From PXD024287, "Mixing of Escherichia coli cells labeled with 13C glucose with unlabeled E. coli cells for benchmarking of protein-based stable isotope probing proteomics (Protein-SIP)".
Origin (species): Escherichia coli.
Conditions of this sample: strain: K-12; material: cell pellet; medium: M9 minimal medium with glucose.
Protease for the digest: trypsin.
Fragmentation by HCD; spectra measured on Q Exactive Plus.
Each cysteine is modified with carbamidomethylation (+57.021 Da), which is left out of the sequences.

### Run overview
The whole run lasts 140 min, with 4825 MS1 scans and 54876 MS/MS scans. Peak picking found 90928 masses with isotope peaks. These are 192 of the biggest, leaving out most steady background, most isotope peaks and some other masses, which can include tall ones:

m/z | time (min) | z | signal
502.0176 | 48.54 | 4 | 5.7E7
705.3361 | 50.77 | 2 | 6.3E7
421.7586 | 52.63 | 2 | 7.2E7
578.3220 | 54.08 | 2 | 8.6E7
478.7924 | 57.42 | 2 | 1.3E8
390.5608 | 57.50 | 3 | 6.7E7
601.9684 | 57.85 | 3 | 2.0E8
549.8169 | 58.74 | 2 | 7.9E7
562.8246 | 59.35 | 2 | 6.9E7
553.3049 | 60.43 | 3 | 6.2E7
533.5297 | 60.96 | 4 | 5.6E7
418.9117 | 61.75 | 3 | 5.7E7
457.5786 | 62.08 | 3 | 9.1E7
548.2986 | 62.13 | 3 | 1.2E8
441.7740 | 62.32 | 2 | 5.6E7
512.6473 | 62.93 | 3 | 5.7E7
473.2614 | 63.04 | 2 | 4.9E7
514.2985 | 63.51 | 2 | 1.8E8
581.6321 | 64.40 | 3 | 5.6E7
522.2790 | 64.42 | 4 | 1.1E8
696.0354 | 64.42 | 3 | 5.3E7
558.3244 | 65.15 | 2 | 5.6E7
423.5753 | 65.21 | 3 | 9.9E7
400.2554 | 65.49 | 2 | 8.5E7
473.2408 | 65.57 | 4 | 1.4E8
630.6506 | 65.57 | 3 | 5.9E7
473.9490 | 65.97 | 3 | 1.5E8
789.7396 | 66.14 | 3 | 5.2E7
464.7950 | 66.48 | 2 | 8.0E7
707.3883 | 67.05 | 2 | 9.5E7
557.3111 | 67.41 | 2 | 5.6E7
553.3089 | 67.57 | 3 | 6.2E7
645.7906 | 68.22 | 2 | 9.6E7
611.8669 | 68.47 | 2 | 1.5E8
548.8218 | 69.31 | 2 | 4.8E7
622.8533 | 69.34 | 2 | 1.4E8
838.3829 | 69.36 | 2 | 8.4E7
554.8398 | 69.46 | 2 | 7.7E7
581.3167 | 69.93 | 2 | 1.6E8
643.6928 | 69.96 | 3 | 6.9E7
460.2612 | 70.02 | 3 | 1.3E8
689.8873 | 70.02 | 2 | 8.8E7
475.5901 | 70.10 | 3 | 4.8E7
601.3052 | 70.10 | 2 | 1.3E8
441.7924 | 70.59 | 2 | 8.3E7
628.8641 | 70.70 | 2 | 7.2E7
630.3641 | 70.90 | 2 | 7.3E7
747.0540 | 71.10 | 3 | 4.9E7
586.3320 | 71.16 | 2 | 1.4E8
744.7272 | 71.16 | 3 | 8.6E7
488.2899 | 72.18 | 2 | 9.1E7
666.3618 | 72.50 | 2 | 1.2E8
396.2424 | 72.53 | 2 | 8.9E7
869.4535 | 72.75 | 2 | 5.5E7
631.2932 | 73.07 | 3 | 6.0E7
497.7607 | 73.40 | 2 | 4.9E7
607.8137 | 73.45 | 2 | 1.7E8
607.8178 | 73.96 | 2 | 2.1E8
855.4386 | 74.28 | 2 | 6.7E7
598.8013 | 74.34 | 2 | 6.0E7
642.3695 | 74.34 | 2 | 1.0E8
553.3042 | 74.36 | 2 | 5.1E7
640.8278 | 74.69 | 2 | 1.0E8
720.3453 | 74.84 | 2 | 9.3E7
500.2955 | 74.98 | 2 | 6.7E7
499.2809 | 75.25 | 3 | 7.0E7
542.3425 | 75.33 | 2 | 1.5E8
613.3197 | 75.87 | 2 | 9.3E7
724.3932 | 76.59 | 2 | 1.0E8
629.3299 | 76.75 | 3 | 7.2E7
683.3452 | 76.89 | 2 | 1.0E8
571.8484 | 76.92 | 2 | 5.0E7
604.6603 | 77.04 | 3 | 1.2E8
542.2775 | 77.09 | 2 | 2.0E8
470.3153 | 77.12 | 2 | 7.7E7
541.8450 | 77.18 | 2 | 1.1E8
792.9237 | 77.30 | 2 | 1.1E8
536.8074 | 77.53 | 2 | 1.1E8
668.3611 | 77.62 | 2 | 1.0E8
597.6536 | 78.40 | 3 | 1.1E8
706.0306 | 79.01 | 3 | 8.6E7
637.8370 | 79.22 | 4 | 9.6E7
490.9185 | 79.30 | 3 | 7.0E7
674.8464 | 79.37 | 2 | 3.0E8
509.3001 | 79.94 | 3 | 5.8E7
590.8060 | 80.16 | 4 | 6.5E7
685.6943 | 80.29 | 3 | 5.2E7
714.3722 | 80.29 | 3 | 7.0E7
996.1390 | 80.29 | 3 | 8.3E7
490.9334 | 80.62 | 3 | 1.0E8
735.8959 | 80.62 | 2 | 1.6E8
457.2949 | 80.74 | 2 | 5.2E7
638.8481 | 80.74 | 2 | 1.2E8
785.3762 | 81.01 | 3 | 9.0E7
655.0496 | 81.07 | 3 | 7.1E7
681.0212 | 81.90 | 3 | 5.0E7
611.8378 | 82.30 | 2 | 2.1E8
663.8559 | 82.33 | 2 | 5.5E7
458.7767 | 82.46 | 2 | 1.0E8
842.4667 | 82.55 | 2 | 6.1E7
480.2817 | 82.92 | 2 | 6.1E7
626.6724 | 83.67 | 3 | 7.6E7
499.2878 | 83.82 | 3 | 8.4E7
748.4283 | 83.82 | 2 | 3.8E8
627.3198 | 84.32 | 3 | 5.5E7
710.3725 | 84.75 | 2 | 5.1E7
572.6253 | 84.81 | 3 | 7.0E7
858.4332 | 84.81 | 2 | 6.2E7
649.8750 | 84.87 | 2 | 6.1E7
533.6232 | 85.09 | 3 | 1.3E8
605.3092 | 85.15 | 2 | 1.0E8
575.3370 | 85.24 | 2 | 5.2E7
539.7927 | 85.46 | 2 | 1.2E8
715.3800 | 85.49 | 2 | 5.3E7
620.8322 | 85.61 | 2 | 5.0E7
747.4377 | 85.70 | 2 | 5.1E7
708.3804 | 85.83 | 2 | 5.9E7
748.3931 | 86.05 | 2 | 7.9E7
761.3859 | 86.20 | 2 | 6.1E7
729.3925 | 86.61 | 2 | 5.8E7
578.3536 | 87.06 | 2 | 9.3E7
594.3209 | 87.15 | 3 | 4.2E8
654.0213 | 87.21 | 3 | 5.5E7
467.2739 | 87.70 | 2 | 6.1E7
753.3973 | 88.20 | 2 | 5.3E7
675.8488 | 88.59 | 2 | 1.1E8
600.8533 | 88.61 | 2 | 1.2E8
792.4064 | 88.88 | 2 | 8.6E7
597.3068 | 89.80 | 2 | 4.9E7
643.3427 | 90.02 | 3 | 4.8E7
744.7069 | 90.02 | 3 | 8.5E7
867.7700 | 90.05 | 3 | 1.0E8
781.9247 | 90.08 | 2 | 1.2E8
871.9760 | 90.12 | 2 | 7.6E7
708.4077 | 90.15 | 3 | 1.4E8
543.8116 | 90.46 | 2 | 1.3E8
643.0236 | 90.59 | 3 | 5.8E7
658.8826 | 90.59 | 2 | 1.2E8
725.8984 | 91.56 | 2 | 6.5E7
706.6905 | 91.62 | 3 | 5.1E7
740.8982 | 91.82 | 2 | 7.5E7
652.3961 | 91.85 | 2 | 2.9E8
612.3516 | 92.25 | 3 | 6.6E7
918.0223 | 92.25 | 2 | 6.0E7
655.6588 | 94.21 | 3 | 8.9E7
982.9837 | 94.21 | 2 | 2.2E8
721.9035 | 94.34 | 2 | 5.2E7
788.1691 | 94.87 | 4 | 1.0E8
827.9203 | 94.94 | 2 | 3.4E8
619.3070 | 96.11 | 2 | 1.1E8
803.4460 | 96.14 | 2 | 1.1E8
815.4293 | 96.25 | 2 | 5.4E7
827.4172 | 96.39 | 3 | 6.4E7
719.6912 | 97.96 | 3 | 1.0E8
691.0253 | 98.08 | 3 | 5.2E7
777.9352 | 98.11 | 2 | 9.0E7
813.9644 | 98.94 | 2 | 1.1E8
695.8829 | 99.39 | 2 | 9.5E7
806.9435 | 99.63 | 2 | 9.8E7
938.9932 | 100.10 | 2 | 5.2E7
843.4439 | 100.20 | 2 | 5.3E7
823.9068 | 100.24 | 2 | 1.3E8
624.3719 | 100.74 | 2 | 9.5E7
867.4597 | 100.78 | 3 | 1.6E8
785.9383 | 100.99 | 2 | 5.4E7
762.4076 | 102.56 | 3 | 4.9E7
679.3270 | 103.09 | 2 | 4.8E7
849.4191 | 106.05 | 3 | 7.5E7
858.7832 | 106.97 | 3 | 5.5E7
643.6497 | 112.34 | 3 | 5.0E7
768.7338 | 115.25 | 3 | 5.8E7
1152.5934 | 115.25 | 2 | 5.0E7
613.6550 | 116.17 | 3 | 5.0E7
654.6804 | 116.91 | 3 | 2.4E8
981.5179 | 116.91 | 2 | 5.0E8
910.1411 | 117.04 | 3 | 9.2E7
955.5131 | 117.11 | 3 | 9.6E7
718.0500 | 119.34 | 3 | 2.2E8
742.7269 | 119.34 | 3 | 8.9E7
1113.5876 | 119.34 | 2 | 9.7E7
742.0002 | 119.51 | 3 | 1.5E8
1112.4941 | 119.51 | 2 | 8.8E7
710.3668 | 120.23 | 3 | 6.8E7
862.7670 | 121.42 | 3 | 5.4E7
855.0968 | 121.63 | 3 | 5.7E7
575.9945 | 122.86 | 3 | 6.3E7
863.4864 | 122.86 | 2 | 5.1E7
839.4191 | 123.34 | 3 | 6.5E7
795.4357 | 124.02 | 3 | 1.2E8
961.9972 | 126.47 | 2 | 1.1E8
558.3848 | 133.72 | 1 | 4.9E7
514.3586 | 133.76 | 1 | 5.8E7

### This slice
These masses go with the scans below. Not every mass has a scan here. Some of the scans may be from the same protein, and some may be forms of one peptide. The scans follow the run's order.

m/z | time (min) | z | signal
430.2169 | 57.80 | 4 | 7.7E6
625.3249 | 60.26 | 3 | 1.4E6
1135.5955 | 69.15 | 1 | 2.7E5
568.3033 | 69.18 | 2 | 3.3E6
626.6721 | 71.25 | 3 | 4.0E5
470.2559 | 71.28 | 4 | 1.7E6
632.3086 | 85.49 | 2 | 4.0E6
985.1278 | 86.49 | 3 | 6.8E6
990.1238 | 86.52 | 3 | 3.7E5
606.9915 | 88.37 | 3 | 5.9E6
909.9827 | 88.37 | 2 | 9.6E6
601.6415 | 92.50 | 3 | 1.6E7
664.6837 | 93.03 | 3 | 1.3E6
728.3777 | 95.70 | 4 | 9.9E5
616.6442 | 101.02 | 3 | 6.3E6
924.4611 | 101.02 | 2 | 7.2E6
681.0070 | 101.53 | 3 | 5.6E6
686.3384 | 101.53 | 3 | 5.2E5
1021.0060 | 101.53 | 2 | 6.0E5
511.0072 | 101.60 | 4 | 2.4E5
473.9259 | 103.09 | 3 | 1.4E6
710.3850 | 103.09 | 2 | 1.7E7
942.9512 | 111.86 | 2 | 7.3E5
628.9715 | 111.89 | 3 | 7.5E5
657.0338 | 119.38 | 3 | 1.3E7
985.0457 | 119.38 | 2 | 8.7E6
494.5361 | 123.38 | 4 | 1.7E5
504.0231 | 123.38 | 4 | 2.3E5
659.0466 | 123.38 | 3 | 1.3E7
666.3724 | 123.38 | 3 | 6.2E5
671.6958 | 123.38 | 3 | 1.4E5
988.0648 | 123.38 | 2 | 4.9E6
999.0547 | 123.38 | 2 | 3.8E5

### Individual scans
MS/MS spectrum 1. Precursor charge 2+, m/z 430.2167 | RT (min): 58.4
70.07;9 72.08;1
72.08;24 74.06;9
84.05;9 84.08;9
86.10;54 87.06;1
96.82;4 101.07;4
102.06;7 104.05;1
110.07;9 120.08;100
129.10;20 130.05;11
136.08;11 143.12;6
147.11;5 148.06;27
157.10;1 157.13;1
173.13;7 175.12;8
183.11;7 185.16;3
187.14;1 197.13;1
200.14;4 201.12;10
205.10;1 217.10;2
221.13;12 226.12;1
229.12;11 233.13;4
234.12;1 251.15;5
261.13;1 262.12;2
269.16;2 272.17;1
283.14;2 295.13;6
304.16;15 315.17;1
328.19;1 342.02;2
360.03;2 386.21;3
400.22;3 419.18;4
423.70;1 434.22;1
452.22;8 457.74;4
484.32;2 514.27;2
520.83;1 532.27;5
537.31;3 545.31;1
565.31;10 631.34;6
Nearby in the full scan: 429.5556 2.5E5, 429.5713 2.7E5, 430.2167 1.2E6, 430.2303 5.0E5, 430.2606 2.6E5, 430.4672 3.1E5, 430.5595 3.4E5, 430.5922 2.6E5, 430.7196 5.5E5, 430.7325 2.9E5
Matches:
1. LHSNLFE, 85%
From: Lysine-sensitive aspartokinase 3 (lysC, P08660)
Identified fragments: 84.05 = imm(E-H2O), 86.10 = imm(L/I), 87.06 = imm(N), 102.06 = imm(E), 110.07 = imm(H), 120.08 = imm(F), 130.05 = y1-H2O, 148.06 = y1, 251.15 = b2, 295.13 = y2, 315.17 = internal SNL, 434.22 = b4-H2O, 452.22 = b4, 537.31 = a5, 565.31 = b5
Likely also present: LDVLDER, charge 2, m/z 430.23; its peaks: 175.12 = y1, 229.12 = b2, 304.16 = y2, 328.19 = b3, 419.18 = y3, 532.27 = y4, 631.34 = y5

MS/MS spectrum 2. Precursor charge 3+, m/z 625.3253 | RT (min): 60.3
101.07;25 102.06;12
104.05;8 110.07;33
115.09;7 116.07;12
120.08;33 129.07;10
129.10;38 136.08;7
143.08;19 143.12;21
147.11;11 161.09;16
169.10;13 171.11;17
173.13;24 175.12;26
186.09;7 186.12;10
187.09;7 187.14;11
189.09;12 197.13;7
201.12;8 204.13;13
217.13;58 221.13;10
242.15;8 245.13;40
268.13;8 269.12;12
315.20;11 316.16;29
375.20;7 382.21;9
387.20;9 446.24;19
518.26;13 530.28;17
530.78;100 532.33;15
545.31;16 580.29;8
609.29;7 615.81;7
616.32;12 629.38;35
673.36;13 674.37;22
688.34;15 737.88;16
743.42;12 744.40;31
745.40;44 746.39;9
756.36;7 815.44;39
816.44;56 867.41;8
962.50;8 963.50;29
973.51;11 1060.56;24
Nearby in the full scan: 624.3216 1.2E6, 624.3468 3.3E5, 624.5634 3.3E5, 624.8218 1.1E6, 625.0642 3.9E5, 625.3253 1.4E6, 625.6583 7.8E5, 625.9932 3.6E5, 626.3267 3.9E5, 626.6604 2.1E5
Matches:
1. AGGTLVCNKTENPPLFR, 99%
From: Lysine-sensitive aspartokinase 3 (lysC, P08660)
Identified fragments: 101.07 = a2, 102.06 = imm(E), 120.08 = imm(F), 129.07 = b2, 175.12 = y1, 186.09 = b3, 269.12 = b4-H2O, 315.20 = y5++, 382.21 = b5-H2O, 532.33 = y4, 629.38 = y5, 688.34 = y11++, 737.88 = y12++, 743.42 = y6, 973.51 = y8
Likely also present: STPFAAQVAAER, charge 2, m/z 624.32; its peaks: 189.09 = b2, 375.20 = y3, 446.24 = y4, 545.31 = y5, 673.36 = y6, 744.40 = y7, 815.44 = y8, 962.50 = y9

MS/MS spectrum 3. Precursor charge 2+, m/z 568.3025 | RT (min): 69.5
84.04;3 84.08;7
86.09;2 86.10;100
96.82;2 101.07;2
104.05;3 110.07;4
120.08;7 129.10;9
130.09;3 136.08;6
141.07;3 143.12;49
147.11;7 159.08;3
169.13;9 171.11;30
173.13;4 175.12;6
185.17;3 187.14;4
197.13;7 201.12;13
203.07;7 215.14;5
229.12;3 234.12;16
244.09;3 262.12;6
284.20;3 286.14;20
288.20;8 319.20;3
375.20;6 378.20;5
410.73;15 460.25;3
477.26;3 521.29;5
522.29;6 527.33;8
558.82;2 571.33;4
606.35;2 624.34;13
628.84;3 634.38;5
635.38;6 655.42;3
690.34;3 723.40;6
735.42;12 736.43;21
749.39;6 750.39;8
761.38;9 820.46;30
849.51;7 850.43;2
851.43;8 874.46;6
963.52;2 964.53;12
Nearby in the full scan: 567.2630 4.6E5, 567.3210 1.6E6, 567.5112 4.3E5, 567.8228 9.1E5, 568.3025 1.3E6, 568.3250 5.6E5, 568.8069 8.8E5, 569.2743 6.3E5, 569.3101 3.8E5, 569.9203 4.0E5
Matches:
1. SDIPVFVGSSK, 99%
From: Lysine-sensitive aspartokinase 3 (lysC, P08660)
Identified fragments: 84.08 = imm(K-NH3), 86.10 = imm(L/I), 120.08 = imm(F), 129.10 = y1-H2O, 130.09 = y1-NH3, 147.11 = y1, 203.07 = b2, 378.20 = y4, 410.73 = y8++, 477.26 = y5, 624.34 = y6, 723.40 = y7, 820.46 = y8
Likely also present: GLDITITTTAK, charge 2, m/z 567.32; its peaks: 171.11 = b2, 286.14 = b3, 319.20 = y3, 521.29 = y5, 634.38 = y6, 735.42 = y7

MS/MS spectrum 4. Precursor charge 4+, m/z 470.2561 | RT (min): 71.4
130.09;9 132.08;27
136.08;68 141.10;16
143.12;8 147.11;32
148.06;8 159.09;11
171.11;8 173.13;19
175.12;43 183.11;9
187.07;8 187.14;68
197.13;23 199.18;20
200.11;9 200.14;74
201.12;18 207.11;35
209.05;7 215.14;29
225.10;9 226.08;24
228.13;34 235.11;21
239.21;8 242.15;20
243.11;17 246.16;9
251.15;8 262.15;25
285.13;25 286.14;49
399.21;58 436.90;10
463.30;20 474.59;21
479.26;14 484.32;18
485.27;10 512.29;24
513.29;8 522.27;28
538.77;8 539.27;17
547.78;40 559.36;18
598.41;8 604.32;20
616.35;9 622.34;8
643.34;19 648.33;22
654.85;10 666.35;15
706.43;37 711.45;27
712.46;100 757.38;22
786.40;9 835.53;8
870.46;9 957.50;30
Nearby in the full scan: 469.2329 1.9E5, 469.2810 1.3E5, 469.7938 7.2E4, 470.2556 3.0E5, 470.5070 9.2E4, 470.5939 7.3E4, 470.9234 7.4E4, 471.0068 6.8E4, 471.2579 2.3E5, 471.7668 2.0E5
Matches:
1. NQTLLTLHSLNMLHSR, 99%
From: Lysine-sensitive aspartokinase 3 (lysC, P08660)
Identified fragments: 175.12 = y1, 200.11 = y3++, 225.10 = b2-H2O, 226.08 = b2-NH3, 243.11 = b2, 262.15 = y2, 399.21 = y3, 436.90 = y11+++, 474.59 = y12+++, 479.26 = y8++, 512.29 = y4, 538.77 = y9-H2O++, 547.78 = y9++, 604.32 = y10++, 643.34 = y5, 654.85 = y11++, 757.38 = y6, 870.46 = y7, 957.50 = y8

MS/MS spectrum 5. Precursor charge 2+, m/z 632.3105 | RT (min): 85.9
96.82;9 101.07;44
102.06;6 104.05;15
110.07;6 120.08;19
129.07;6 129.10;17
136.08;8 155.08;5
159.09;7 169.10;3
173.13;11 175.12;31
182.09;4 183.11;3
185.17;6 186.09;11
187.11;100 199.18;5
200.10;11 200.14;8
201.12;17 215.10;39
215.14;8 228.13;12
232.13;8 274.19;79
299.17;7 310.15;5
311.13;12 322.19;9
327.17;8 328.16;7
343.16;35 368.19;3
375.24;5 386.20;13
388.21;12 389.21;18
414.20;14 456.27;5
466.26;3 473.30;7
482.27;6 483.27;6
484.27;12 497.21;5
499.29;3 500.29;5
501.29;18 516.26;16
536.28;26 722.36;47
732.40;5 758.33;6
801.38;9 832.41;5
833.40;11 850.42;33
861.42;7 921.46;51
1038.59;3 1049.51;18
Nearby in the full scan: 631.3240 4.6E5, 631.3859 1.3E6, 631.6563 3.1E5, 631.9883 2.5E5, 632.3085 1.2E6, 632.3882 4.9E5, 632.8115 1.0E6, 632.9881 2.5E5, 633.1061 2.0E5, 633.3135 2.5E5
Matches:
1. DVQAQWFDVR, 99%
From: Lysine-sensitive aspartokinase 3 (lysC, P08660)
Identified fragments: 101.07 = imm(Q), 120.08 = imm(F), 159.09 = imm(W), 175.12 = y1, 187.11 = a2, 200.10 = internal QA, 200.14 = internal VQ-CO, 215.10 = b2, 228.13 = internal VQ, 274.19 = y2, 299.17 = internal VQA, 328.16 = internal QAQ, 343.16 = b3, 386.20 = a4, 389.21 = y3, 414.20 = b4, 516.26 = y8-H2O++, 536.28 = y4, 722.36 = y5, 832.41 = y6-H2O, 833.40 = y6-NH3, 850.42 = y6, 921.46 = y7, 1049.51 = y8

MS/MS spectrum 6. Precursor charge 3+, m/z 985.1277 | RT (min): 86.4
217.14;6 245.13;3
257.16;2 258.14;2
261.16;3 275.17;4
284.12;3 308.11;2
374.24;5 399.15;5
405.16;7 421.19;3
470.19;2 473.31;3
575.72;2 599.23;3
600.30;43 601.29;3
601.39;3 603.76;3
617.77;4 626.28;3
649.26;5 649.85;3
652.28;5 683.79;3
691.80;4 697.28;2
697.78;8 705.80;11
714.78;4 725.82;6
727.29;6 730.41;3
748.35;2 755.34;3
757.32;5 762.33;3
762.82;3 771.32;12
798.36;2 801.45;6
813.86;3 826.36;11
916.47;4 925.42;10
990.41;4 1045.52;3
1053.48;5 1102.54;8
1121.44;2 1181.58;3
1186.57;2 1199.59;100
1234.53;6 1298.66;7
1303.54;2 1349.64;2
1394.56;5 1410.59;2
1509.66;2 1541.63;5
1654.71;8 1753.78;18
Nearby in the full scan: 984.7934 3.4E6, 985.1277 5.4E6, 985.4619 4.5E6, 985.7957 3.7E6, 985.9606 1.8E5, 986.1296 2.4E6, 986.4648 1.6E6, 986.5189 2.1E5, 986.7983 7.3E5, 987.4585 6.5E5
Matches:
1. MICYGASSHNLCFLVPGEDAEQVVQK at M+1, 99%
From: Lysine-sensitive aspartokinase 3 (lysC, P08660)
Identified fragments: 217.14 = a2, 245.13 = b2, 257.16 = y2-H2O, 258.14 = y2-NH3, 261.16 = internal FL, 275.17 = y2, 284.12 = internal PGE, 308.11 = internal CF, 374.24 = y3, 399.15 = internal PGED, 405.16 = b3, 421.19 = internal LCF, 470.19 = internal PGEDA, 473.31 = y4, 599.23 = internal PGEDAE, 600.30 = y11++, 617.77 = b11++, 697.78 = b12++, 730.41 = y6, 771.32 = b13++, 801.45 = y7, 916.47 = y8, 1045.52 = y9, 1102.54 = y10, 1121.44 = b10, 1181.58 = y11-H2O, 1199.59 = y11, 1234.53 = b11, 1298.66 = y12, 1394.56 = b12, 1541.63 = b13, 1654.71 = b14, 1753.78 = b15

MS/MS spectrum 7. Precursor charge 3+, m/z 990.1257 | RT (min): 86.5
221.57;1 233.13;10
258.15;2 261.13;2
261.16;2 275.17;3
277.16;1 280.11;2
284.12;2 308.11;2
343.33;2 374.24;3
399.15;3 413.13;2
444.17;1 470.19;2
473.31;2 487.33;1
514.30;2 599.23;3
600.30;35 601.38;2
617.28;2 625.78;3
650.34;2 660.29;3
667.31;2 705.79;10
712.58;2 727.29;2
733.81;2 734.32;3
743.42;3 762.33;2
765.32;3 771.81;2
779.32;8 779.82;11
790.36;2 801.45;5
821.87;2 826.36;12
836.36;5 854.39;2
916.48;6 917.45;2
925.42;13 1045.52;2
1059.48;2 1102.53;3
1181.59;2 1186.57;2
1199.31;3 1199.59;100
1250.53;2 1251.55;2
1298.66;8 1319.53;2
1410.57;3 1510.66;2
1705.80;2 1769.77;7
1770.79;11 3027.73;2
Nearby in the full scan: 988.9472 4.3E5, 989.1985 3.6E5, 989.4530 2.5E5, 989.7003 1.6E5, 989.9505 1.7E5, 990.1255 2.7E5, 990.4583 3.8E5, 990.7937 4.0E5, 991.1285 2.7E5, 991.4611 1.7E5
Matches:
1. M[+15.9949]ICYGASSHNLCFLVPGEDAEQVVQK, 99%
From: Lysine-sensitive aspartokinase 3 (lysC, P08660)
Identified fragments: 233.13 = a2, 258.15 = y2-NH3, 261.13 = b2, 261.16 = internal FL, 275.17 = y2, 280.11 = internal CF-CO, 284.12 = internal PGE, 308.11 = internal CF, 374.24 = y3, 399.15 = internal PGED, 444.17 = internal DAEQ, 473.31 = y4, 599.23 = internal PGEDAE, 600.30 = y11++, 625.78 = b11++, 705.79 = b12++, 779.32 = b13++, 779.82 = b13++ 13C, 801.45 = y7, 916.48 = y8, 925.42 = b16-NH3++, 1045.52 = y9, 1102.53 = y10, 1181.59 = y11-H2O, 1199.59 = y11, 1250.53 = b11, 1298.66 = y12, 1410.57 = b12, 1705.80 = b15-CH4SO, 1769.77 = b15, 1770.79 = b15 13C

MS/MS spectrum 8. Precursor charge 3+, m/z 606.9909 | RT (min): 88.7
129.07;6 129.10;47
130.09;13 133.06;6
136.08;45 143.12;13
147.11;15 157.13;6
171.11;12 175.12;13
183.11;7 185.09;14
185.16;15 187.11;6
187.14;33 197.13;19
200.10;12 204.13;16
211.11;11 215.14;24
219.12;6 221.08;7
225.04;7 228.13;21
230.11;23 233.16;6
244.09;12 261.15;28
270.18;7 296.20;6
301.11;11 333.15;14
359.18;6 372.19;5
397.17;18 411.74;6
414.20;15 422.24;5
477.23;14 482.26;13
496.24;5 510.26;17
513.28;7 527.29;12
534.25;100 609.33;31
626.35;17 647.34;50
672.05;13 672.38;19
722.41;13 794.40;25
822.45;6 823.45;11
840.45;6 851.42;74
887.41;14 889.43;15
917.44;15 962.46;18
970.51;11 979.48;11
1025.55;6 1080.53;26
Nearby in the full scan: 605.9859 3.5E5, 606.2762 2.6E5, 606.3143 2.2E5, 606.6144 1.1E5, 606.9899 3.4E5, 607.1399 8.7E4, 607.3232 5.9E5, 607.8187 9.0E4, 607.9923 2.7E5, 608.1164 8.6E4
Matches:
1. LNEGLVITQGFIGSENK, 98%
From: Lysine-sensitive aspartokinase 3 (lysC, P08660)
Identified fragments: 129.10 = y1-H2O, 130.09 = y1-NH3, 143.12 = internal GL-CO, 147.11 = y1, 171.11 = internal GL, 187.14 = internal IT-CO, 197.13 = internal IT-H2O, 211.11 = b2-NH3, 215.14 = internal IT, 228.13 = b2, 230.11 = y4-H2O++, 244.09 = internal NE, 261.15 = y2, 270.18 = internal GLV, 301.11 = internal NEG, 333.15 = internal QGF, 372.19 = y3-H2O, 397.17 = b4-NH3, 414.20 = b4, 477.23 = y4, 510.26 = b5-NH3, 527.29 = b5, 534.25 = y5, 609.33 = b6-NH3, 626.35 = b6, 647.34 = y6, 722.41 = b7-NH3, 794.40 = y7, 823.45 = b8-NH3, 851.42 = y8, 962.46 = y9-NH3, 979.48 = y9, 1025.55 = b10, 1080.53 = y10

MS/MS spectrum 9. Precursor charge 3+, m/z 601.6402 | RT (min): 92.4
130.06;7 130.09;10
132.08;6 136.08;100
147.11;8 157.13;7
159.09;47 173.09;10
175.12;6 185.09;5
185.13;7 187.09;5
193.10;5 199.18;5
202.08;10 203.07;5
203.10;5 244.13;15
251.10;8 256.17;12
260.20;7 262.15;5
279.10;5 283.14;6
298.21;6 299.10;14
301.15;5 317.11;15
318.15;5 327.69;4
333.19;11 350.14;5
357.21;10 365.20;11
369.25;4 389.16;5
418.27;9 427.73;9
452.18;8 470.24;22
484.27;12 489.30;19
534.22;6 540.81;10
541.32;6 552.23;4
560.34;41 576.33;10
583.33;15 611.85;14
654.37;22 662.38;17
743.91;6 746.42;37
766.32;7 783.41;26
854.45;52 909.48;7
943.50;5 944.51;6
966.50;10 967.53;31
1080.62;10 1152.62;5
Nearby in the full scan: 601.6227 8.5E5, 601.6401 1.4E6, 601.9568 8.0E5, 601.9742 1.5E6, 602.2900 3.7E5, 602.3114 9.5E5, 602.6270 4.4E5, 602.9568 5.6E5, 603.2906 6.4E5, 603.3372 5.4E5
Matches:
1. GGSDYTAALLAEALHASR, 99%
From: Lysine-sensitive aspartokinase 3 (lysC, P08660)
Identified fragments: 136.08 = imm(Y), 157.13 = internal AL-CO, 173.09 = internal TA, 175.12 = y1, 185.13 = internal AL, 202.08 = b3, 203.07 = internal SD, 244.13 = internal TAA, 251.10 = internal DY-CO, 256.17 = internal AAL, 262.15 = y2, 279.10 = internal DY, 298.21 = internal ALL, 299.10 = b4-H2O, 317.11 = b4, 327.69 = y6++, 333.19 = y3, 357.21 = internal TAAL, 369.25 = internal AALL, 427.73 = y8++, 470.24 = y4, 484.27 = y9++, 540.81 = y10++, 576.33 = y11++, 583.33 = y5, 611.85 = y12++, 654.37 = y6, 662.38 = y13++, 743.91 = y14++, 783.41 = y7, 854.45 = y8, 967.53 = y9, 1080.62 = y10

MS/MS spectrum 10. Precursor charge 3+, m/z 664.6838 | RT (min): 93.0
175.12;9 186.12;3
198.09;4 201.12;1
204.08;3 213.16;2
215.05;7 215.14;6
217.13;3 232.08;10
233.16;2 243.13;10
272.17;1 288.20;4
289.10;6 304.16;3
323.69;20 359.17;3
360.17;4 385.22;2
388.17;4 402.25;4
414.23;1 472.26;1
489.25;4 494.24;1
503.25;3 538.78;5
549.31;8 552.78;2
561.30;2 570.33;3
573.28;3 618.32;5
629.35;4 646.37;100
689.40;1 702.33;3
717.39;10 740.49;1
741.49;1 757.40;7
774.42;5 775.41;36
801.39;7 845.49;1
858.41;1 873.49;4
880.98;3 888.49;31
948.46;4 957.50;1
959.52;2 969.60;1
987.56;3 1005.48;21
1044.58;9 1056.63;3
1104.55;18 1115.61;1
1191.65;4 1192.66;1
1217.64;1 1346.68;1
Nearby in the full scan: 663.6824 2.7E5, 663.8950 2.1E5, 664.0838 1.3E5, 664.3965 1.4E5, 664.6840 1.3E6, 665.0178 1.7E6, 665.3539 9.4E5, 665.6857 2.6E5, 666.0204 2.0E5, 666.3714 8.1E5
Matches:
1. ACGVGKEVFGVLEPFNIR, 99%
From: Lysine-sensitive aspartokinase 3 (lysC, P08660)
Identified fragments: 175.12 = y1, 186.12 = internal GK, 204.08 = a2, 213.16 = internal VL, 215.14 = internal LE-CO, 232.08 = b2, 243.13 = internal LE, 288.20 = y2, 289.10 = b3, 304.16 = internal VFG, 323.69 = y5++, 359.17 = internal PFN, 360.17 = a4, 385.22 = y3-NH3, 388.17 = b4, 402.25 = y3, 414.23 = internal VGKE, 494.24 = b10-H2O++, 503.25 = b10++, 549.31 = y4, 552.78 = b11++, 573.28 = b6, 629.35 = y5-NH3, 646.37 = y5, 702.33 = b7, 757.40 = y6-H2O, 774.42 = y13++, 775.41 = y6, 801.39 = b8, 880.98 = y16++, 888.49 = y7, 948.46 = b9, 987.56 = y8, 1005.48 = b10, 1044.58 = y9, 1104.55 = b11, 1191.65 = y10, 1217.64 = b12, 1346.68 = b13

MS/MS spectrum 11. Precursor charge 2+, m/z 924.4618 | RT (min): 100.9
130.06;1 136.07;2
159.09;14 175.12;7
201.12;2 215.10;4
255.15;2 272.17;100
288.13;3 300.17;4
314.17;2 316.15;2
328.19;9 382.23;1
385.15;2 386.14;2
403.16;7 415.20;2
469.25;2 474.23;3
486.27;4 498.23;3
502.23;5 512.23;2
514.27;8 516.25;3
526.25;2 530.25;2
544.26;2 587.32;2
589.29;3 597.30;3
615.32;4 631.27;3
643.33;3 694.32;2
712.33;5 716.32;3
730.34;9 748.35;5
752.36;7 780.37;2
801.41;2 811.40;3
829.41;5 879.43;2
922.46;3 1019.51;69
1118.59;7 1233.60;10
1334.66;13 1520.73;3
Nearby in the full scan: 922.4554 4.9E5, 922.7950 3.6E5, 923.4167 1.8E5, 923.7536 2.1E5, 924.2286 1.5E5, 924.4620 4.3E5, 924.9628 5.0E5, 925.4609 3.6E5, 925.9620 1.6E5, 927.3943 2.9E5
Matches:
1. VDIWTDVPGIYTTDPR, 99%
From: Lysine-sensitive aspartokinase 3 (lysC, P08660)
Identified fragments: 136.07 = imm(Y), 159.09 = imm(W), 175.12 = y1, 215.10 = b2, 255.15 = y2-NH3, 272.17 = y2, 288.13 = internal WT, 300.17 = internal IW, 316.15 = internal TDV, 328.19 = b3, 385.15 = internal WTD-H2O, 403.16 = internal WTD, 486.27 = a4, 502.23 = internal WTDV, 514.27 = b4, 516.25 = internal DIWT, 587.32 = a5, 589.29 = y5, 597.30 = b5-H2O, 615.32 = b5, 712.33 = b6-H2O, 730.34 = b6, 752.36 = y6, 801.41 = a7, 811.40 = b7-H2O, 829.41 = b7, 922.46 = y8, 1019.51 = y9, 1118.59 = y10, 1233.60 = y11, 1334.66 = y12, 1520.73 = y13

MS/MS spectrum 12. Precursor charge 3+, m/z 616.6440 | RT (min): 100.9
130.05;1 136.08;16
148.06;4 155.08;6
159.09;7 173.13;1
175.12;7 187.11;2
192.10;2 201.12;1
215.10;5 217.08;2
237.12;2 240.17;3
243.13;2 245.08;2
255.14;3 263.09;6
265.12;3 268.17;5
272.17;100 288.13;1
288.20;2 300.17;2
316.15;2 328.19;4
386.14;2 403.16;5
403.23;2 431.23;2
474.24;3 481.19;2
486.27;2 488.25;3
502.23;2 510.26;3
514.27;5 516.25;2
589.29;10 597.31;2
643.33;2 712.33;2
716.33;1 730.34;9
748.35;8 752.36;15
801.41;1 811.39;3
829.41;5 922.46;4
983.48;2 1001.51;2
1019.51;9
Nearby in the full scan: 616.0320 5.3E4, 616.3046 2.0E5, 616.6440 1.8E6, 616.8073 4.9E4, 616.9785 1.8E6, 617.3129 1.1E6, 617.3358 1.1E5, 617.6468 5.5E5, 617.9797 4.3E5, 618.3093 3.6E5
Same neutral mass as scan 11, at another charge and at about the same time. The peaks in common include scan 11's b6, b7, y1, y2, y5, y6, y8 and y9.
Matches:
1. VDIWTDVPGIYTTDPR, 99%
From: Lysine-sensitive aspartokinase 3 (lysC, P08660)
Identified fragments: 136.08 = imm(Y), 155.08 = internal PG, 159.09 = imm(W), 175.12 = y1, 187.11 = a2, 215.10 = b2, 217.08 = internal TD, 237.12 = internal YT-CO, 255.14 = y2-NH3, 265.12 = internal YT, 268.17 = internal PGI, 272.17 = y2, 288.13 = internal WT, 300.17 = internal IW, 316.15 = internal TDV, 328.19 = b3, 403.16 = internal WTD, 431.23 = internal PGIY, 481.19 = internal YTTD, 486.27 = a4, 488.25 = y4, 502.23 = internal WTDV, 510.26 = y9++, 514.27 = b4, 516.25 = internal DIWT, 589.29 = y5, 597.31 = b5-H2O, 712.33 = b6-H2O, 730.34 = b6, 752.36 = y6, 811.39 = b7-H2O, 829.41 = b7, 922.46 = y8, 983.48 = b9, 1001.51 = y9-H2O, 1019.51 = y9

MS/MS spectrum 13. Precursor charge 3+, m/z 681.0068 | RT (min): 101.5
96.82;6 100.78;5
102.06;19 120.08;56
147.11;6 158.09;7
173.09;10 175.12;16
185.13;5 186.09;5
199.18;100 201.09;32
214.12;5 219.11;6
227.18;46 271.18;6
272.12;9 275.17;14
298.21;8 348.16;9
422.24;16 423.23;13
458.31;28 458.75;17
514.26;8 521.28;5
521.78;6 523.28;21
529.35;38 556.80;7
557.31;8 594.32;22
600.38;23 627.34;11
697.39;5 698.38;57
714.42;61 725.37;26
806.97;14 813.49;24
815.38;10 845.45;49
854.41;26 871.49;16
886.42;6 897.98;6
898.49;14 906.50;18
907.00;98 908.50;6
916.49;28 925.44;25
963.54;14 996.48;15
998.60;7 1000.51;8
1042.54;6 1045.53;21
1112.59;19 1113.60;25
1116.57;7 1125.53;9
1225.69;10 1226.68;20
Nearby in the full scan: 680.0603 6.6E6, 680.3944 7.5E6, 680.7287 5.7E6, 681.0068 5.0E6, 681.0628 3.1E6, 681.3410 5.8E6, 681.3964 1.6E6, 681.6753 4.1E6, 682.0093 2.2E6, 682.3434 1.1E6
Matches:
1. RIDEIAFAEAAEMATFGAK, 99%
From: Lysine-sensitive aspartokinase 3 (lysC, P08660)
Identified fragments: 102.06 = imm(E), 120.08 = imm(F), 147.11 = y1, 272.12 = internal AEA, 275.17 = y3, 348.16 = internal FAE, 422.24 = y4, 423.23 = b7++, 458.75 = b8++, 514.26 = b4, 523.28 = y5, 594.32 = y6, 627.34 = b5, 698.38 = b6, 725.37 = y7, 845.45 = b7, 854.41 = y8, 916.49 = b8, 925.44 = y9, 996.48 = y10, 1045.53 = b9, 1116.57 = b10, 1125.53 = y11

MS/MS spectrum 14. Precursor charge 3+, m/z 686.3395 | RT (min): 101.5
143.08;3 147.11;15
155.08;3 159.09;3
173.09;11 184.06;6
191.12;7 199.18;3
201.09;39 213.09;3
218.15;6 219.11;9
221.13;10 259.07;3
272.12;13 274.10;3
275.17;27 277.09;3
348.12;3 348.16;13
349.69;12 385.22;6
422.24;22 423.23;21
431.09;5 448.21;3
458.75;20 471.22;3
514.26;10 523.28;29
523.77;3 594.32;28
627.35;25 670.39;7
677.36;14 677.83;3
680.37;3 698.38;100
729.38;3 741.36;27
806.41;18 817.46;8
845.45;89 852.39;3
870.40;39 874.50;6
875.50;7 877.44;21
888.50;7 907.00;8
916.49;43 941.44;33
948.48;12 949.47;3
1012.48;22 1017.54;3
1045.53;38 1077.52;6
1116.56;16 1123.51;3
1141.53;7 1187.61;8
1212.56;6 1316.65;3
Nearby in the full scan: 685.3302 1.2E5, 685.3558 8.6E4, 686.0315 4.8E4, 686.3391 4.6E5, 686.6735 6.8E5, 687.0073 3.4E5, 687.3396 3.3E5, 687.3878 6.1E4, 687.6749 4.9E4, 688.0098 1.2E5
Relative to scan 13, the neutral mass is about 16.00 Da heavier. The peaks in common include scan 13's b8++, b9, b10, y1, y3, y4, y5 and y6. Moved by the same mass: scan 13's y7 to 741.36, y8 to 870.40, y9 to 941.44, y10 to 1012.48, y11 to 1141.53.
Matches:
1. RIDEIAFAEAAEM[+15.9949]ATFGAK, 99%
From: Lysine-sensitive aspartokinase 3 (lysC, P08660)
Identified fragments: 143.08 = internal AA, 147.11 = y1, 155.08 = internal AT-H2O, 173.09 = internal AT, 191.12 = internal AF-CO, 201.09 = internal AE, 218.15 = y2, 219.11 = internal AF, 259.07 = internal EM[+15.9949]-H2O, 272.12 = internal AEA, 275.17 = y3, 277.09 = internal EM[+15.9949], 348.12 = internal AEM[+15.9949], 348.16 = internal FAE, 349.69 = b6++, 385.22 = b3, 422.24 = y4, 423.23 = b7++, 458.75 = b8++, 471.22 = y9++, 514.26 = b4, 523.28 = y5, 594.32 = y6, 627.35 = b5, 670.39 = a6, 677.36 = y7-CH4SO, 680.37 = b6-H2O, 698.38 = b6, 741.36 = y7, 806.41 = y8-CH4SO, 817.46 = a7, 845.45 = b7, 852.39 = y8-H2O, 870.40 = y8, 877.44 = y9-CH4SO, 888.50 = a8, 916.49 = b8, 941.44 = y9, 948.48 = y10-CH4SO, 1012.48 = y10, 1017.54 = a9, 1045.53 = b9, 1077.52 = y11-CH4SO, 1116.56 = b10, 1123.51 = y11-H2O, 1141.53 = y11, 1187.61 = b11, 1212.56 = y12, 1316.65 = b12

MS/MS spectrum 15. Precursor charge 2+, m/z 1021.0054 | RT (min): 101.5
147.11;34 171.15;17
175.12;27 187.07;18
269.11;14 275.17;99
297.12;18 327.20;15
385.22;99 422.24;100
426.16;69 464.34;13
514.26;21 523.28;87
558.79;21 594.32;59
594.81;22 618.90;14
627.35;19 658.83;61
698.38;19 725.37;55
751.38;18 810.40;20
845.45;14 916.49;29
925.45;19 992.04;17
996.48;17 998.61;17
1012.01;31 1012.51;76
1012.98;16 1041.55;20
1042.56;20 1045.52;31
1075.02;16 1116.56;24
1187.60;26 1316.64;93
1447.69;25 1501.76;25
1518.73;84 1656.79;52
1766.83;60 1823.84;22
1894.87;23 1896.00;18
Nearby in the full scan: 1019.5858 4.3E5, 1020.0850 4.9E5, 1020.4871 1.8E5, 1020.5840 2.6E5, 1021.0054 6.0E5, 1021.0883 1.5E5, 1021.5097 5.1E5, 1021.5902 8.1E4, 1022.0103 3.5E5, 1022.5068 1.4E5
The same neutral mass as scan 13, in a different charge state and at about the same time. Shared peaks include scan 13's y1, y3, y4, y5, y6, y7, y9 and y10.
Matches:
1. RIDEIAFAEAAEMATFGAK, 99%
From: Lysine-sensitive aspartokinase 3 (lysC, P08660)
Identified fragments: 147.11 = y1, 275.17 = y3, 385.22 = b3, 422.24 = y4, 514.26 = b4, 523.28 = y5, 558.79 = b10++, 594.32 = y6, 627.35 = b5, 658.83 = b12++, 698.38 = b6, 725.37 = y7, 810.40 = b15++, 845.45 = b7, 916.49 = b8, 925.45 = y9, 996.48 = y10, 1012.01 = parent-H2O++, 1012.51 = parent-NH3++, 1045.52 = b9, 1116.56 = b10, 1187.60 = b11, 1316.64 = b12, 1447.69 = b13, 1518.73 = b14, 1656.79 = y16, 1766.83 = b16, 1823.84 = b17, 1894.87 = b18

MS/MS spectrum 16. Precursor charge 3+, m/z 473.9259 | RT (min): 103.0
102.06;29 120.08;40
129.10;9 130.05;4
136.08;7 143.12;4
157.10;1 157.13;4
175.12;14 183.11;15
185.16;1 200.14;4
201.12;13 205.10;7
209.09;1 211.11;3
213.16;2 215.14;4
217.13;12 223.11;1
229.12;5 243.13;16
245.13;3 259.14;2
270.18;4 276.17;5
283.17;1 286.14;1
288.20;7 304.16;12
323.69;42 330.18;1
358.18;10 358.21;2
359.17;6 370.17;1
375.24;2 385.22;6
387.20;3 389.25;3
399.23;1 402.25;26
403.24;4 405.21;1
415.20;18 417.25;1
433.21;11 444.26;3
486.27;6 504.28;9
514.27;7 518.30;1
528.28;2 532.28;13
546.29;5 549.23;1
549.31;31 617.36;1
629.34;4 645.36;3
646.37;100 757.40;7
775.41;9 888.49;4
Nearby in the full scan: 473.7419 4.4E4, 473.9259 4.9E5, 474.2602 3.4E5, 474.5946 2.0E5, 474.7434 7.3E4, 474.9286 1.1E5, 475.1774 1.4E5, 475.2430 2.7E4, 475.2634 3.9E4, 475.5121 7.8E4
Compared with scan 10, this peptide measures about 572.27 Da lighter. Shared peaks include that scan's y1, y2, y3, y4, y5, y5++, y6 and y7. Shifted by that mass: that scan's b8 to 229.12 (b2 here), b10 to 433.21 (b4 here), b11 to 532.28 (b5 here), b12 to 645.36 (b6 here).
Matches:
1. EVFGVLEPFNIR, 99%
From: Lysine-sensitive aspartokinase 3 (lysC, P08660)
Identified fragments: 102.06 = a1, 120.08 = imm(F), 129.10 = internal GV-CO, 157.10 = internal GV, 175.12 = y1, 185.16 = internal VL-CO, 201.12 = a2, 205.10 = internal FG, 211.11 = b2-H2O, 213.16 = internal VL, 215.14 = internal LE-CO, 217.13 = internal PF-CO, 229.12 = b2, 243.13 = internal LE, 245.13 = internal PF, 270.18 = internal GVL, 288.20 = y2, 304.16 = internal VFG, 323.69 = y5++, 358.18 = b3-H2O, 359.17 = internal PFN, 385.22 = y3-NH3, 402.25 = y3, 405.21 = a4, 415.20 = b4-H2O, 417.25 = internal FGVL, 433.21 = b4, 504.28 = a5, 514.27 = b5-H2O, 532.28 = b5, 549.31 = y4, 629.34 = y5-NH3, 645.36 = b6, 646.37 = y5, 757.40 = y6-H2O, 775.41 = y6, 888.49 = y7

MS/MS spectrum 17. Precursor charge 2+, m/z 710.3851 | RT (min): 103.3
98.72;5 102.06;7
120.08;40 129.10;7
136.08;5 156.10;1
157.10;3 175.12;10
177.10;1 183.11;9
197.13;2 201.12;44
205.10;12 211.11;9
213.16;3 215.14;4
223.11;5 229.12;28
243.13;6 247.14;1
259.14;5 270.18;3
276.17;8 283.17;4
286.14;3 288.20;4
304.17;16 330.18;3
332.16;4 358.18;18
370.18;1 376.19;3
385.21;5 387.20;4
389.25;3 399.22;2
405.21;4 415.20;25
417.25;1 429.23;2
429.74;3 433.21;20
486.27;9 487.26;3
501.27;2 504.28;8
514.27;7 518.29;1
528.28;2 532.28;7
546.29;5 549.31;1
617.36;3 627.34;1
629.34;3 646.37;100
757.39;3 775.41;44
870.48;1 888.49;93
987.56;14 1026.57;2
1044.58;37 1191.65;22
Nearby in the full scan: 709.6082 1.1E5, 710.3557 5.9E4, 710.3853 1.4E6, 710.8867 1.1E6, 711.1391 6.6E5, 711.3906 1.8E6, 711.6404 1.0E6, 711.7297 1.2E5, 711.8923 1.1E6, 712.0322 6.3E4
Same neutral mass as scan 16, at another charge and at about the same time. The peaks in common include scan 16's b4, b5, y1, y2, y4, y5, y6 and y7.
Matches:
1. EVFGVLEPFNIR, 99%
From: Lysine-sensitive aspartokinase 3 (lysC, P08660)
Identified fragments: 102.06 = a1, 120.08 = imm(F), 129.10 = internal GV-CO, 157.10 = internal GV, 175.12 = y1, 177.10 = internal FG-CO, 201.12 = a2, 205.10 = internal FG, 211.11 = b2-H2O, 213.16 = internal VL, 215.14 = internal LE-CO, 229.12 = b2, 243.13 = internal LE, 247.14 = internal VF, 270.18 = internal GVL, 288.20 = y2, 304.17 = internal VFG, 358.18 = b3-H2O, 376.19 = b3, 399.22 = internal GVLE, 405.21 = a4, 415.20 = b4-H2O, 417.25 = internal FGVL, 433.21 = b4, 487.26 = internal LEPF, 504.28 = a5, 514.27 = b5-H2O, 532.28 = b5, 549.31 = y4, 627.34 = b6-H2O, 629.34 = y5-NH3, 646.37 = y5, 757.39 = y6-H2O, 775.41 = y6, 870.48 = y7-H2O, 888.49 = y7, 987.56 = y8, 1026.57 = y9-H2O, 1044.58 = y9, 1191.65 = y10

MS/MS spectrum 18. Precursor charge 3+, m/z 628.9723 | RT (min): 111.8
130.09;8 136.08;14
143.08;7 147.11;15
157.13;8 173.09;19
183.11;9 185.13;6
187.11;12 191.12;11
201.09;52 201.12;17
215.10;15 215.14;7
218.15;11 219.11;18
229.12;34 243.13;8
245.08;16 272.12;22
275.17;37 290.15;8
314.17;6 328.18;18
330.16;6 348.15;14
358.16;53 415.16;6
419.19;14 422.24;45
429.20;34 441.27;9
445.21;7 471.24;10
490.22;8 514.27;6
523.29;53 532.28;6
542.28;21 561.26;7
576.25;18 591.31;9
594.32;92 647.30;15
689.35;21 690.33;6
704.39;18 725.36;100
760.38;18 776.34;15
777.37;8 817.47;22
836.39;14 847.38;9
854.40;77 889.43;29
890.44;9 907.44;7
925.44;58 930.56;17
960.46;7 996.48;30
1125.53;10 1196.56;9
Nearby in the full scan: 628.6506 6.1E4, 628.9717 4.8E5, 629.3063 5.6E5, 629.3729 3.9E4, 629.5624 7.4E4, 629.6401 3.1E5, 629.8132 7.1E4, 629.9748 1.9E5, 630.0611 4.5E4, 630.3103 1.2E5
Relative to scan 15, the neutral mass is about 156.10 Da lighter. The peaks in common include that scan's y1, y3, y4, y5, y6, y7, y9 and y10. Shifted by that mass: that scan's b3 to 229.12 (b2 here), b4 to 358.16 (b3 here), b5 to 471.24 (b4 here), b6 to 542.28 (b5 here), b7 to 689.35 (b6 here).
Matches:
1. IDEIAFAEAAEMATFGAK, 99%
From: Lysine-sensitive aspartokinase 3 (lysC, P08660)
Identified fragments: 130.09 = y1-NH3, 143.08 = internal AA, 147.11 = y1, 157.13 = internal IA-CO, 173.09 = internal AT, 185.13 = internal IA, 191.12 = internal AF-CO, 201.09 = internal AE, 201.12 = a2, 215.14 = internal EI-CO, 218.15 = y2, 219.11 = internal AF, 229.12 = b2, 243.13 = internal EI, 245.08 = internal DE, 272.12 = internal AEA, 275.17 = y3, 290.15 = internal AFA, 314.17 = internal EIA, 330.16 = a3, 348.15 = internal FAE, 358.16 = b3, 419.19 = y8-NH3++, 422.24 = y4, 429.20 = internal DEIA, 471.24 = b4, 490.22 = y10-NH3++, 523.29 = y5, 542.28 = b5, 594.32 = y6, 689.35 = b6, 725.36 = y7, 760.38 = b7, 836.39 = y8-H2O, 854.40 = y8, 889.43 = b8, 925.44 = y9, 960.46 = b9, 996.48 = y10, 1125.53 = y11, 1196.56 = y12
Likely also present: DVIILLDSITR, charge 2, m/z 629.37; its peaks: 215.10 = b2, 328.18 = b3, 441.27 = b4, 591.31 = y5, 704.39 = y6, 817.47 = y7, 930.56 = y8

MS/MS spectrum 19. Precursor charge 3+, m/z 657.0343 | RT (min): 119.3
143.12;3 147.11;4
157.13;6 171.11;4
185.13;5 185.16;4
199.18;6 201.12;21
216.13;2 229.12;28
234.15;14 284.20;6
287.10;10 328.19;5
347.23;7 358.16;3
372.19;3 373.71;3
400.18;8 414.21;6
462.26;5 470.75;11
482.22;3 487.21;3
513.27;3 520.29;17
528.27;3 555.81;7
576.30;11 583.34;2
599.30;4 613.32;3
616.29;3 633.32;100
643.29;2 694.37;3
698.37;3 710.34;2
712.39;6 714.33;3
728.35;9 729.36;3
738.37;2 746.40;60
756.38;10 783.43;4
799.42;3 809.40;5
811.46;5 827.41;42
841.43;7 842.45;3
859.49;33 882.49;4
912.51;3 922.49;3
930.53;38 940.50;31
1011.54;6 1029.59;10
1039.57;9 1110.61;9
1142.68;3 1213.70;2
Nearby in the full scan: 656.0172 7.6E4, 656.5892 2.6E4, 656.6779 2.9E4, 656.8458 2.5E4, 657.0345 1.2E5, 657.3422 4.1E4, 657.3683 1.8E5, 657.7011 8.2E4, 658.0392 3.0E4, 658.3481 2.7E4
Matches:
1. VEVEEGLALVALIGNDLSK, 99%
From: Lysine-sensitive aspartokinase 3 (lysC, P08660)
Identified fragments: 143.12 = internal GL-CO, 147.11 = y1, 157.13 = internal LA-CO, 171.11 = internal GL, 185.13 = internal LA, 201.12 = a2, 216.13 = y2-H2O, 229.12 = b2, 234.15 = y2, 284.20 = internal ALV, 287.10 = internal GND, 328.19 = b3, 347.23 = y3, 358.16 = internal EVE, 373.71 = y7++, 400.18 = internal IGND, 462.26 = y4, 576.30 = y5, 616.29 = y6-NH3, 633.32 = y6, 643.29 = b6, 738.37 = b7-H2O, 746.40 = y7, 756.38 = b7, 799.42 = a8, 809.40 = b8-H2O, 827.41 = b8, 859.49 = y8, 912.51 = y9-H2O, 922.49 = b9-H2O, 930.53 = y9, 940.50 = b9, 1029.59 = y10, 1039.57 = b10, 1110.61 = b11, 1142.68 = y11

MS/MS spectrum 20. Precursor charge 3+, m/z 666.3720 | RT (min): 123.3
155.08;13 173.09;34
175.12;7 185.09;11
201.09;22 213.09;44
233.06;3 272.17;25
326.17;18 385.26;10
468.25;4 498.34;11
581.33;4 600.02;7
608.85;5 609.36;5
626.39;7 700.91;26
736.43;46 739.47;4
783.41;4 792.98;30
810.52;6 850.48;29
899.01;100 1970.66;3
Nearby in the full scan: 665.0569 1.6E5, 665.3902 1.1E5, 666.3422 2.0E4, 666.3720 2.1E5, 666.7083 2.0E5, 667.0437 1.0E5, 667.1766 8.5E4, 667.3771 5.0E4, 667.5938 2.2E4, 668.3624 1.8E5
Matches:
1. AEPDIAALAELAALQLLPR plus a sodium ion in place of a proton (+21.982 Da), site not determined, 90%
From: Lysine-sensitive aspartokinase 3 (lysC, P08660)
Identified fragments: 173.09 = a2, 175.12 = y1, 185.09 = internal PD-CO, 201.09 = b2, 213.09 = internal PD, 272.17 = y2, 326.17 = internal PDI, 385.26 = y3, 498.34 = y4, 581.33 = internal PDIAAL, 608.85 = y11++, 609.36 = y5-NH3, 626.39 = y5, 700.91 = y13++, 736.43 = y14++, 739.47 = y6, 792.98 = y15++, 810.52 = y7, 850.48 = y16++, 899.01 = y17++

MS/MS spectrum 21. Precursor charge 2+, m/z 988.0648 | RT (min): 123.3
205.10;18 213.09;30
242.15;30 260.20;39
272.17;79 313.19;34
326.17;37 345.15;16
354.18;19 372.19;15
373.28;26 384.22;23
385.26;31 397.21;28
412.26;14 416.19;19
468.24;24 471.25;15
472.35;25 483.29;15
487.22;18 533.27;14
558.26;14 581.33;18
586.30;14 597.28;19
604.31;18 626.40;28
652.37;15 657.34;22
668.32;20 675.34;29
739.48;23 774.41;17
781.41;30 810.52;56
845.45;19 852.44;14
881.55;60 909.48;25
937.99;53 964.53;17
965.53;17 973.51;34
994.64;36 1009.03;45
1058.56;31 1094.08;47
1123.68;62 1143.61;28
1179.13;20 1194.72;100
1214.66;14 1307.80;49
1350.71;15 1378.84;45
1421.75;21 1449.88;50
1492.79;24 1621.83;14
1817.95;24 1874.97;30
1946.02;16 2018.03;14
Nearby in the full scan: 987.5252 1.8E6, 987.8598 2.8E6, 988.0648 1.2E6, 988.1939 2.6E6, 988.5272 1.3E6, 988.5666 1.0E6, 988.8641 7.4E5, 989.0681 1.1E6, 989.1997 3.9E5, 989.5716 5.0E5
Compared with scan 20, the neutral mass is about 21.98 Da lighter. Shared peaks include scan 20's y2, y3, y5, y6 and y7.
Matches:
1. AEPDIAALAELAALQLLPR, 99%
From: Lysine-sensitive aspartokinase 3 (lysC, P08660)
Identified fragments: 272.17 = y2, 313.19 = internal ALQ, 326.17 = internal PDI, 384.22 = internal AALQ, 385.26 = y3, 397.21 = internal PDIA, 468.24 = internal PDIAA, 581.33 = internal PDIAAL, 597.28 = b6, 626.40 = y5, 668.32 = b7, 739.48 = y6, 781.41 = b8, 810.52 = y7, 852.44 = b9, 881.55 = y8, 994.64 = y9, 1123.68 = y10, 1194.72 = y11, 1307.80 = y12, 1378.84 = y13, 1449.88 = y14
Likely also present: FGVSAAAAVAVAAGPVEAAEEKTEFDVILK, charge 3, m/z 987.53; its peaks: 205.10 = b2, 260.20 = y2, 373.28 = y3, 472.35 = y4, 533.27 = b6, 604.31 = b7, 675.34 = b8, 774.41 = b9, 845.45 = b10, 964.53 = y8, 1143.61 = b14, 1350.71 = y11, 1421.75 = y12, 1492.79 = y13, 1621.83 = y14, 1817.95 = y16, 1874.97 = y17, 1946.02 = y18

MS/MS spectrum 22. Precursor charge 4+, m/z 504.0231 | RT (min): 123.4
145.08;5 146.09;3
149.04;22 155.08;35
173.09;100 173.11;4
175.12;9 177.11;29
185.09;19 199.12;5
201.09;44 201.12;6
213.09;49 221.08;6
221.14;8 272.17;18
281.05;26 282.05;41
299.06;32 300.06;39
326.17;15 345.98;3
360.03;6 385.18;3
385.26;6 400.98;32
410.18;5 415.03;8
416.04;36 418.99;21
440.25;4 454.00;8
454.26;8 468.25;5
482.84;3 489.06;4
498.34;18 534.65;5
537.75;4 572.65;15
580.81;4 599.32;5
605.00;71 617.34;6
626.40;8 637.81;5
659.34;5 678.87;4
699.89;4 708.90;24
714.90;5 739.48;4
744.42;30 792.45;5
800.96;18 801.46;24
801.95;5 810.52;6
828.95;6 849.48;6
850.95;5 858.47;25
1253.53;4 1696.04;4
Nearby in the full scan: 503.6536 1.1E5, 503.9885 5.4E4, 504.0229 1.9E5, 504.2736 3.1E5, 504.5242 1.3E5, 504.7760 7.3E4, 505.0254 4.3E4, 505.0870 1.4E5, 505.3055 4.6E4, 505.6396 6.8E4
Compared with scan 21, the neutral mass is about 37.95 Da heavier. The peaks in common include scan 21's y2, y3, y5, y6 and y7.
Matches:
1. AEPDIAALAELAALQLLPR + a calcium ion in place of two protons (+37.947 Da) (site open), 90%
From: Lysine-sensitive aspartokinase 3 (lysC, P08660)
Identified fragments: 173.09 = a2, 175.12 = y1, 201.09 = b2, 272.17 = y2, 326.17 = internal PDI, 385.26 = y3, 454.00 = y17++++, 454.26 = y17++++ 13C, 468.25 = internal PDIAA, 498.34 = y4, 626.40 = y5, 699.89 = y13-H2O++, 708.90 = y13++, 739.48 = y6, 744.42 = y14++, 792.45 = y15-NH3++, 800.96 = y15++, 801.46 = y15++ 13C, 810.52 = y7, 858.47 = y16++

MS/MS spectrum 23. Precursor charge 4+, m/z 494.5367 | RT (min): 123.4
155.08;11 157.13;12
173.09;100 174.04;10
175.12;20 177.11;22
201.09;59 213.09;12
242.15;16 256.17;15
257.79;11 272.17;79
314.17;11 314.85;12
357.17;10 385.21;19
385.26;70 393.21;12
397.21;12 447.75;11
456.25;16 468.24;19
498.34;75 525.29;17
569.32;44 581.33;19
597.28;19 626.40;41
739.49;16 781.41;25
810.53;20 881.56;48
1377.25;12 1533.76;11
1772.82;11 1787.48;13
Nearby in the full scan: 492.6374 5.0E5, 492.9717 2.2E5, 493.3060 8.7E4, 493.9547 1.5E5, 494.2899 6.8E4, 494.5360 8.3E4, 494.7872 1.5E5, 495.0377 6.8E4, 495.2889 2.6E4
Same neutral mass as scan 21, in a different charge state and at about the same time. The peaks in common include scan 21's b6, b8, y2, y3, y5, y6, y7 and y8.
Matches:
1. AEPDIAALAELAALQLLPR, 99%
From: Lysine-sensitive aspartokinase 3 (lysC, P08660)
Identified fragments: 173.09 = a2, 175.12 = y1, 201.09 = b2, 213.09 = internal PD, 242.15 = internal LQ, 256.17 = internal IAA, 272.17 = y2, 314.17 = internal LAE, 385.21 = internal ALAE, 385.26 = y3, 468.24 = internal PDIAA, 498.34 = y4, 597.28 = b6, 626.40 = y5, 739.49 = y6, 781.41 = b8, 810.53 = y7, 881.56 = y8

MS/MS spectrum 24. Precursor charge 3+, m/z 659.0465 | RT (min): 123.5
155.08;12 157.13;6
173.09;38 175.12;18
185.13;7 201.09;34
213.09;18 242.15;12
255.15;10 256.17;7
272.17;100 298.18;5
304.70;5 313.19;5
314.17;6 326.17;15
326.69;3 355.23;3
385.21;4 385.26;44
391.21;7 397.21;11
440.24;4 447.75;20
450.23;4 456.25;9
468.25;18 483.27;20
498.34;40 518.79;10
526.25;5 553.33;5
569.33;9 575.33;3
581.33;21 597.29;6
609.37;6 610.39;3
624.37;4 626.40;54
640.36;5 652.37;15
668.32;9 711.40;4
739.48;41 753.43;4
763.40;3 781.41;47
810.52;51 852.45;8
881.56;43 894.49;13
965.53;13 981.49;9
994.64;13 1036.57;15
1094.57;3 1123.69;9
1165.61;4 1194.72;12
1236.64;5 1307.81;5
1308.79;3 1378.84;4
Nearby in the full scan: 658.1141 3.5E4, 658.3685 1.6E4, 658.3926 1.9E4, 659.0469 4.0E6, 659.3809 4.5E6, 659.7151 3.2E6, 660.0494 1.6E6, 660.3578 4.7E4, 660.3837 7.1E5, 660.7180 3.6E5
Same neutral mass as scan 23, at another charge and at about the same time. Shared peaks include that scan's y1, y2, y3, y4, y5, y6, y7 and y8.
Matches:
1. AEPDIAALAELAALQLLPR, 99%
From: Lysine-sensitive aspartokinase 3 (lysC, P08660)
Identified fragments: 157.13 = internal IA-CO, 173.09 = a2, 175.12 = y1, 185.13 = internal IA, 201.09 = b2, 213.09 = internal PD, 242.15 = internal LQ, 255.15 = y2-NH3, 256.17 = internal IAA, 272.17 = y2, 313.19 = internal ALQ, 314.17 = internal LAE, 326.17 = internal PDI, 355.23 = internal LQL, 385.21 = internal ALAE, 385.26 = y3, 397.21 = internal PDIA, 468.25 = internal PDIAA, 498.34 = y4, 526.25 = b5, 553.33 = y10-H2O++, 581.33 = internal PDIAAL, 597.29 = b6, 609.37 = y5-NH3, 626.40 = y5, 668.32 = b7, 739.48 = y6, 763.40 = b8-H2O, 781.41 = b8, 810.52 = y7, 852.45 = b9, 881.56 = y8, 981.49 = b10, 994.64 = y9, 1094.57 = b11, 1123.69 = y10, 1165.61 = b12, 1194.72 = y11, 1236.64 = b13, 1307.81 = y12, 1378.84 = y13

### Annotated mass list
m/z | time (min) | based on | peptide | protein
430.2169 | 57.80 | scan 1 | LHSNLFE | lysC
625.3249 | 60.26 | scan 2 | AGGTLVCNKTENPPLFR | lysC
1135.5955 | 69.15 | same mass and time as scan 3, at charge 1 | SDIPVFVGSSK | lysC
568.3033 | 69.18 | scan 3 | SDIPVFVGSSK | lysC
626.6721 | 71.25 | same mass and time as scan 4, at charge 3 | NQTLLTLHSLNMLHSR | lysC
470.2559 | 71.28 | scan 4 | NQTLLTLHSLNMLHSR | lysC
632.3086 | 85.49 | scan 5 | DVQAQWFDVR | lysC
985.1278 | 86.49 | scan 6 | MICYGASSHNLCFLVPGEDAEQVVQK at M+1 | lysC
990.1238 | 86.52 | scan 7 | M[+15.9949]ICYGASSHNLCFLVPGEDAEQVVQK | lysC
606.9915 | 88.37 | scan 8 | LNEGLVITQGFIGSENK | lysC
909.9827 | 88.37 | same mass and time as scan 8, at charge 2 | LNEGLVITQGFIGSENK | lysC
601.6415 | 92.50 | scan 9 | GGSDYTAALLAEALHASR | lysC
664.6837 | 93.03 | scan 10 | ACGVGKEVFGVLEPFNIR | lysC
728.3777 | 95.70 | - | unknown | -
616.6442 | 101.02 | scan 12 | VDIWTDVPGIYTTDPR | lysC
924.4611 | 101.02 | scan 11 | VDIWTDVPGIYTTDPR | lysC
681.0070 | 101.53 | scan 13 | RIDEIAFAEAAEMATFGAK | lysC
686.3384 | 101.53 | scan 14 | RIDEIAFAEAAEM[+15.9949]ATFGAK | lysC
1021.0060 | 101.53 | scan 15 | RIDEIAFAEAAEMATFGAK | lysC
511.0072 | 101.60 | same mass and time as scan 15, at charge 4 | RIDEIAFAEAAEMATFGAK | lysC
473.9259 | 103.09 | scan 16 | EVFGVLEPFNIR | lysC
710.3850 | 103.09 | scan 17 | EVFGVLEPFNIR | lysC
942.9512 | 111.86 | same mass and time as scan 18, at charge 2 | IDEIAFAEAAEMATFGAK | lysC
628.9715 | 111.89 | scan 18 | IDEIAFAEAAEMATFGAK | lysC
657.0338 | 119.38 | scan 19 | VEVEEGLALVALIGNDLSK | lysC
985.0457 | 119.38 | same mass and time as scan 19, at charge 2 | VEVEEGLALVALIGNDLSK | lysC
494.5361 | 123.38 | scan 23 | AEPDIAALAELAALQLLPR | lysC
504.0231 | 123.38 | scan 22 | AEPDIAALAELAALQLLPR plus a calcium ion in place of two protons (+37.947 Da), site not determined | lysC
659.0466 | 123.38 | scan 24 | AEPDIAALAELAALQLLPR | lysC
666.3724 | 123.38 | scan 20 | AEPDIAALAELAALQLLPR, carrying a sodium ion in place of a proton (+21.982 Da) at an undetermined site | lysC
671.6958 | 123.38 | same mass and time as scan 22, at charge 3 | AEPDIAALAELAALQLLPR, carrying a calcium ion in place of two protons (+37.947 Da) at an undetermined site | lysC
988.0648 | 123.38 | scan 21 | AEPDIAALAELAALQLLPR | lysC
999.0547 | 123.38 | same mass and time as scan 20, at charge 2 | AEPDIAALAELAALQLLPR and a sodium ion in place of a proton (+21.982 Da), position not fixed by the fragments | lysC

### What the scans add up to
- Scans 1, 2, 3, 4, 5, 6, 7, 8, 9, 10, 11, 12, 13, 14, 15, 16, 17, 18, 19, 20, 21, 22, 23 and 24: 15 peptides of Lysine-sensitive aspartokinase 3 (lysC, P08660). These scans cover residues 134-143, 155-190, 199-232, 239-257, 270-280, 284-300, 307-322 and 380-449 of its 449 residues.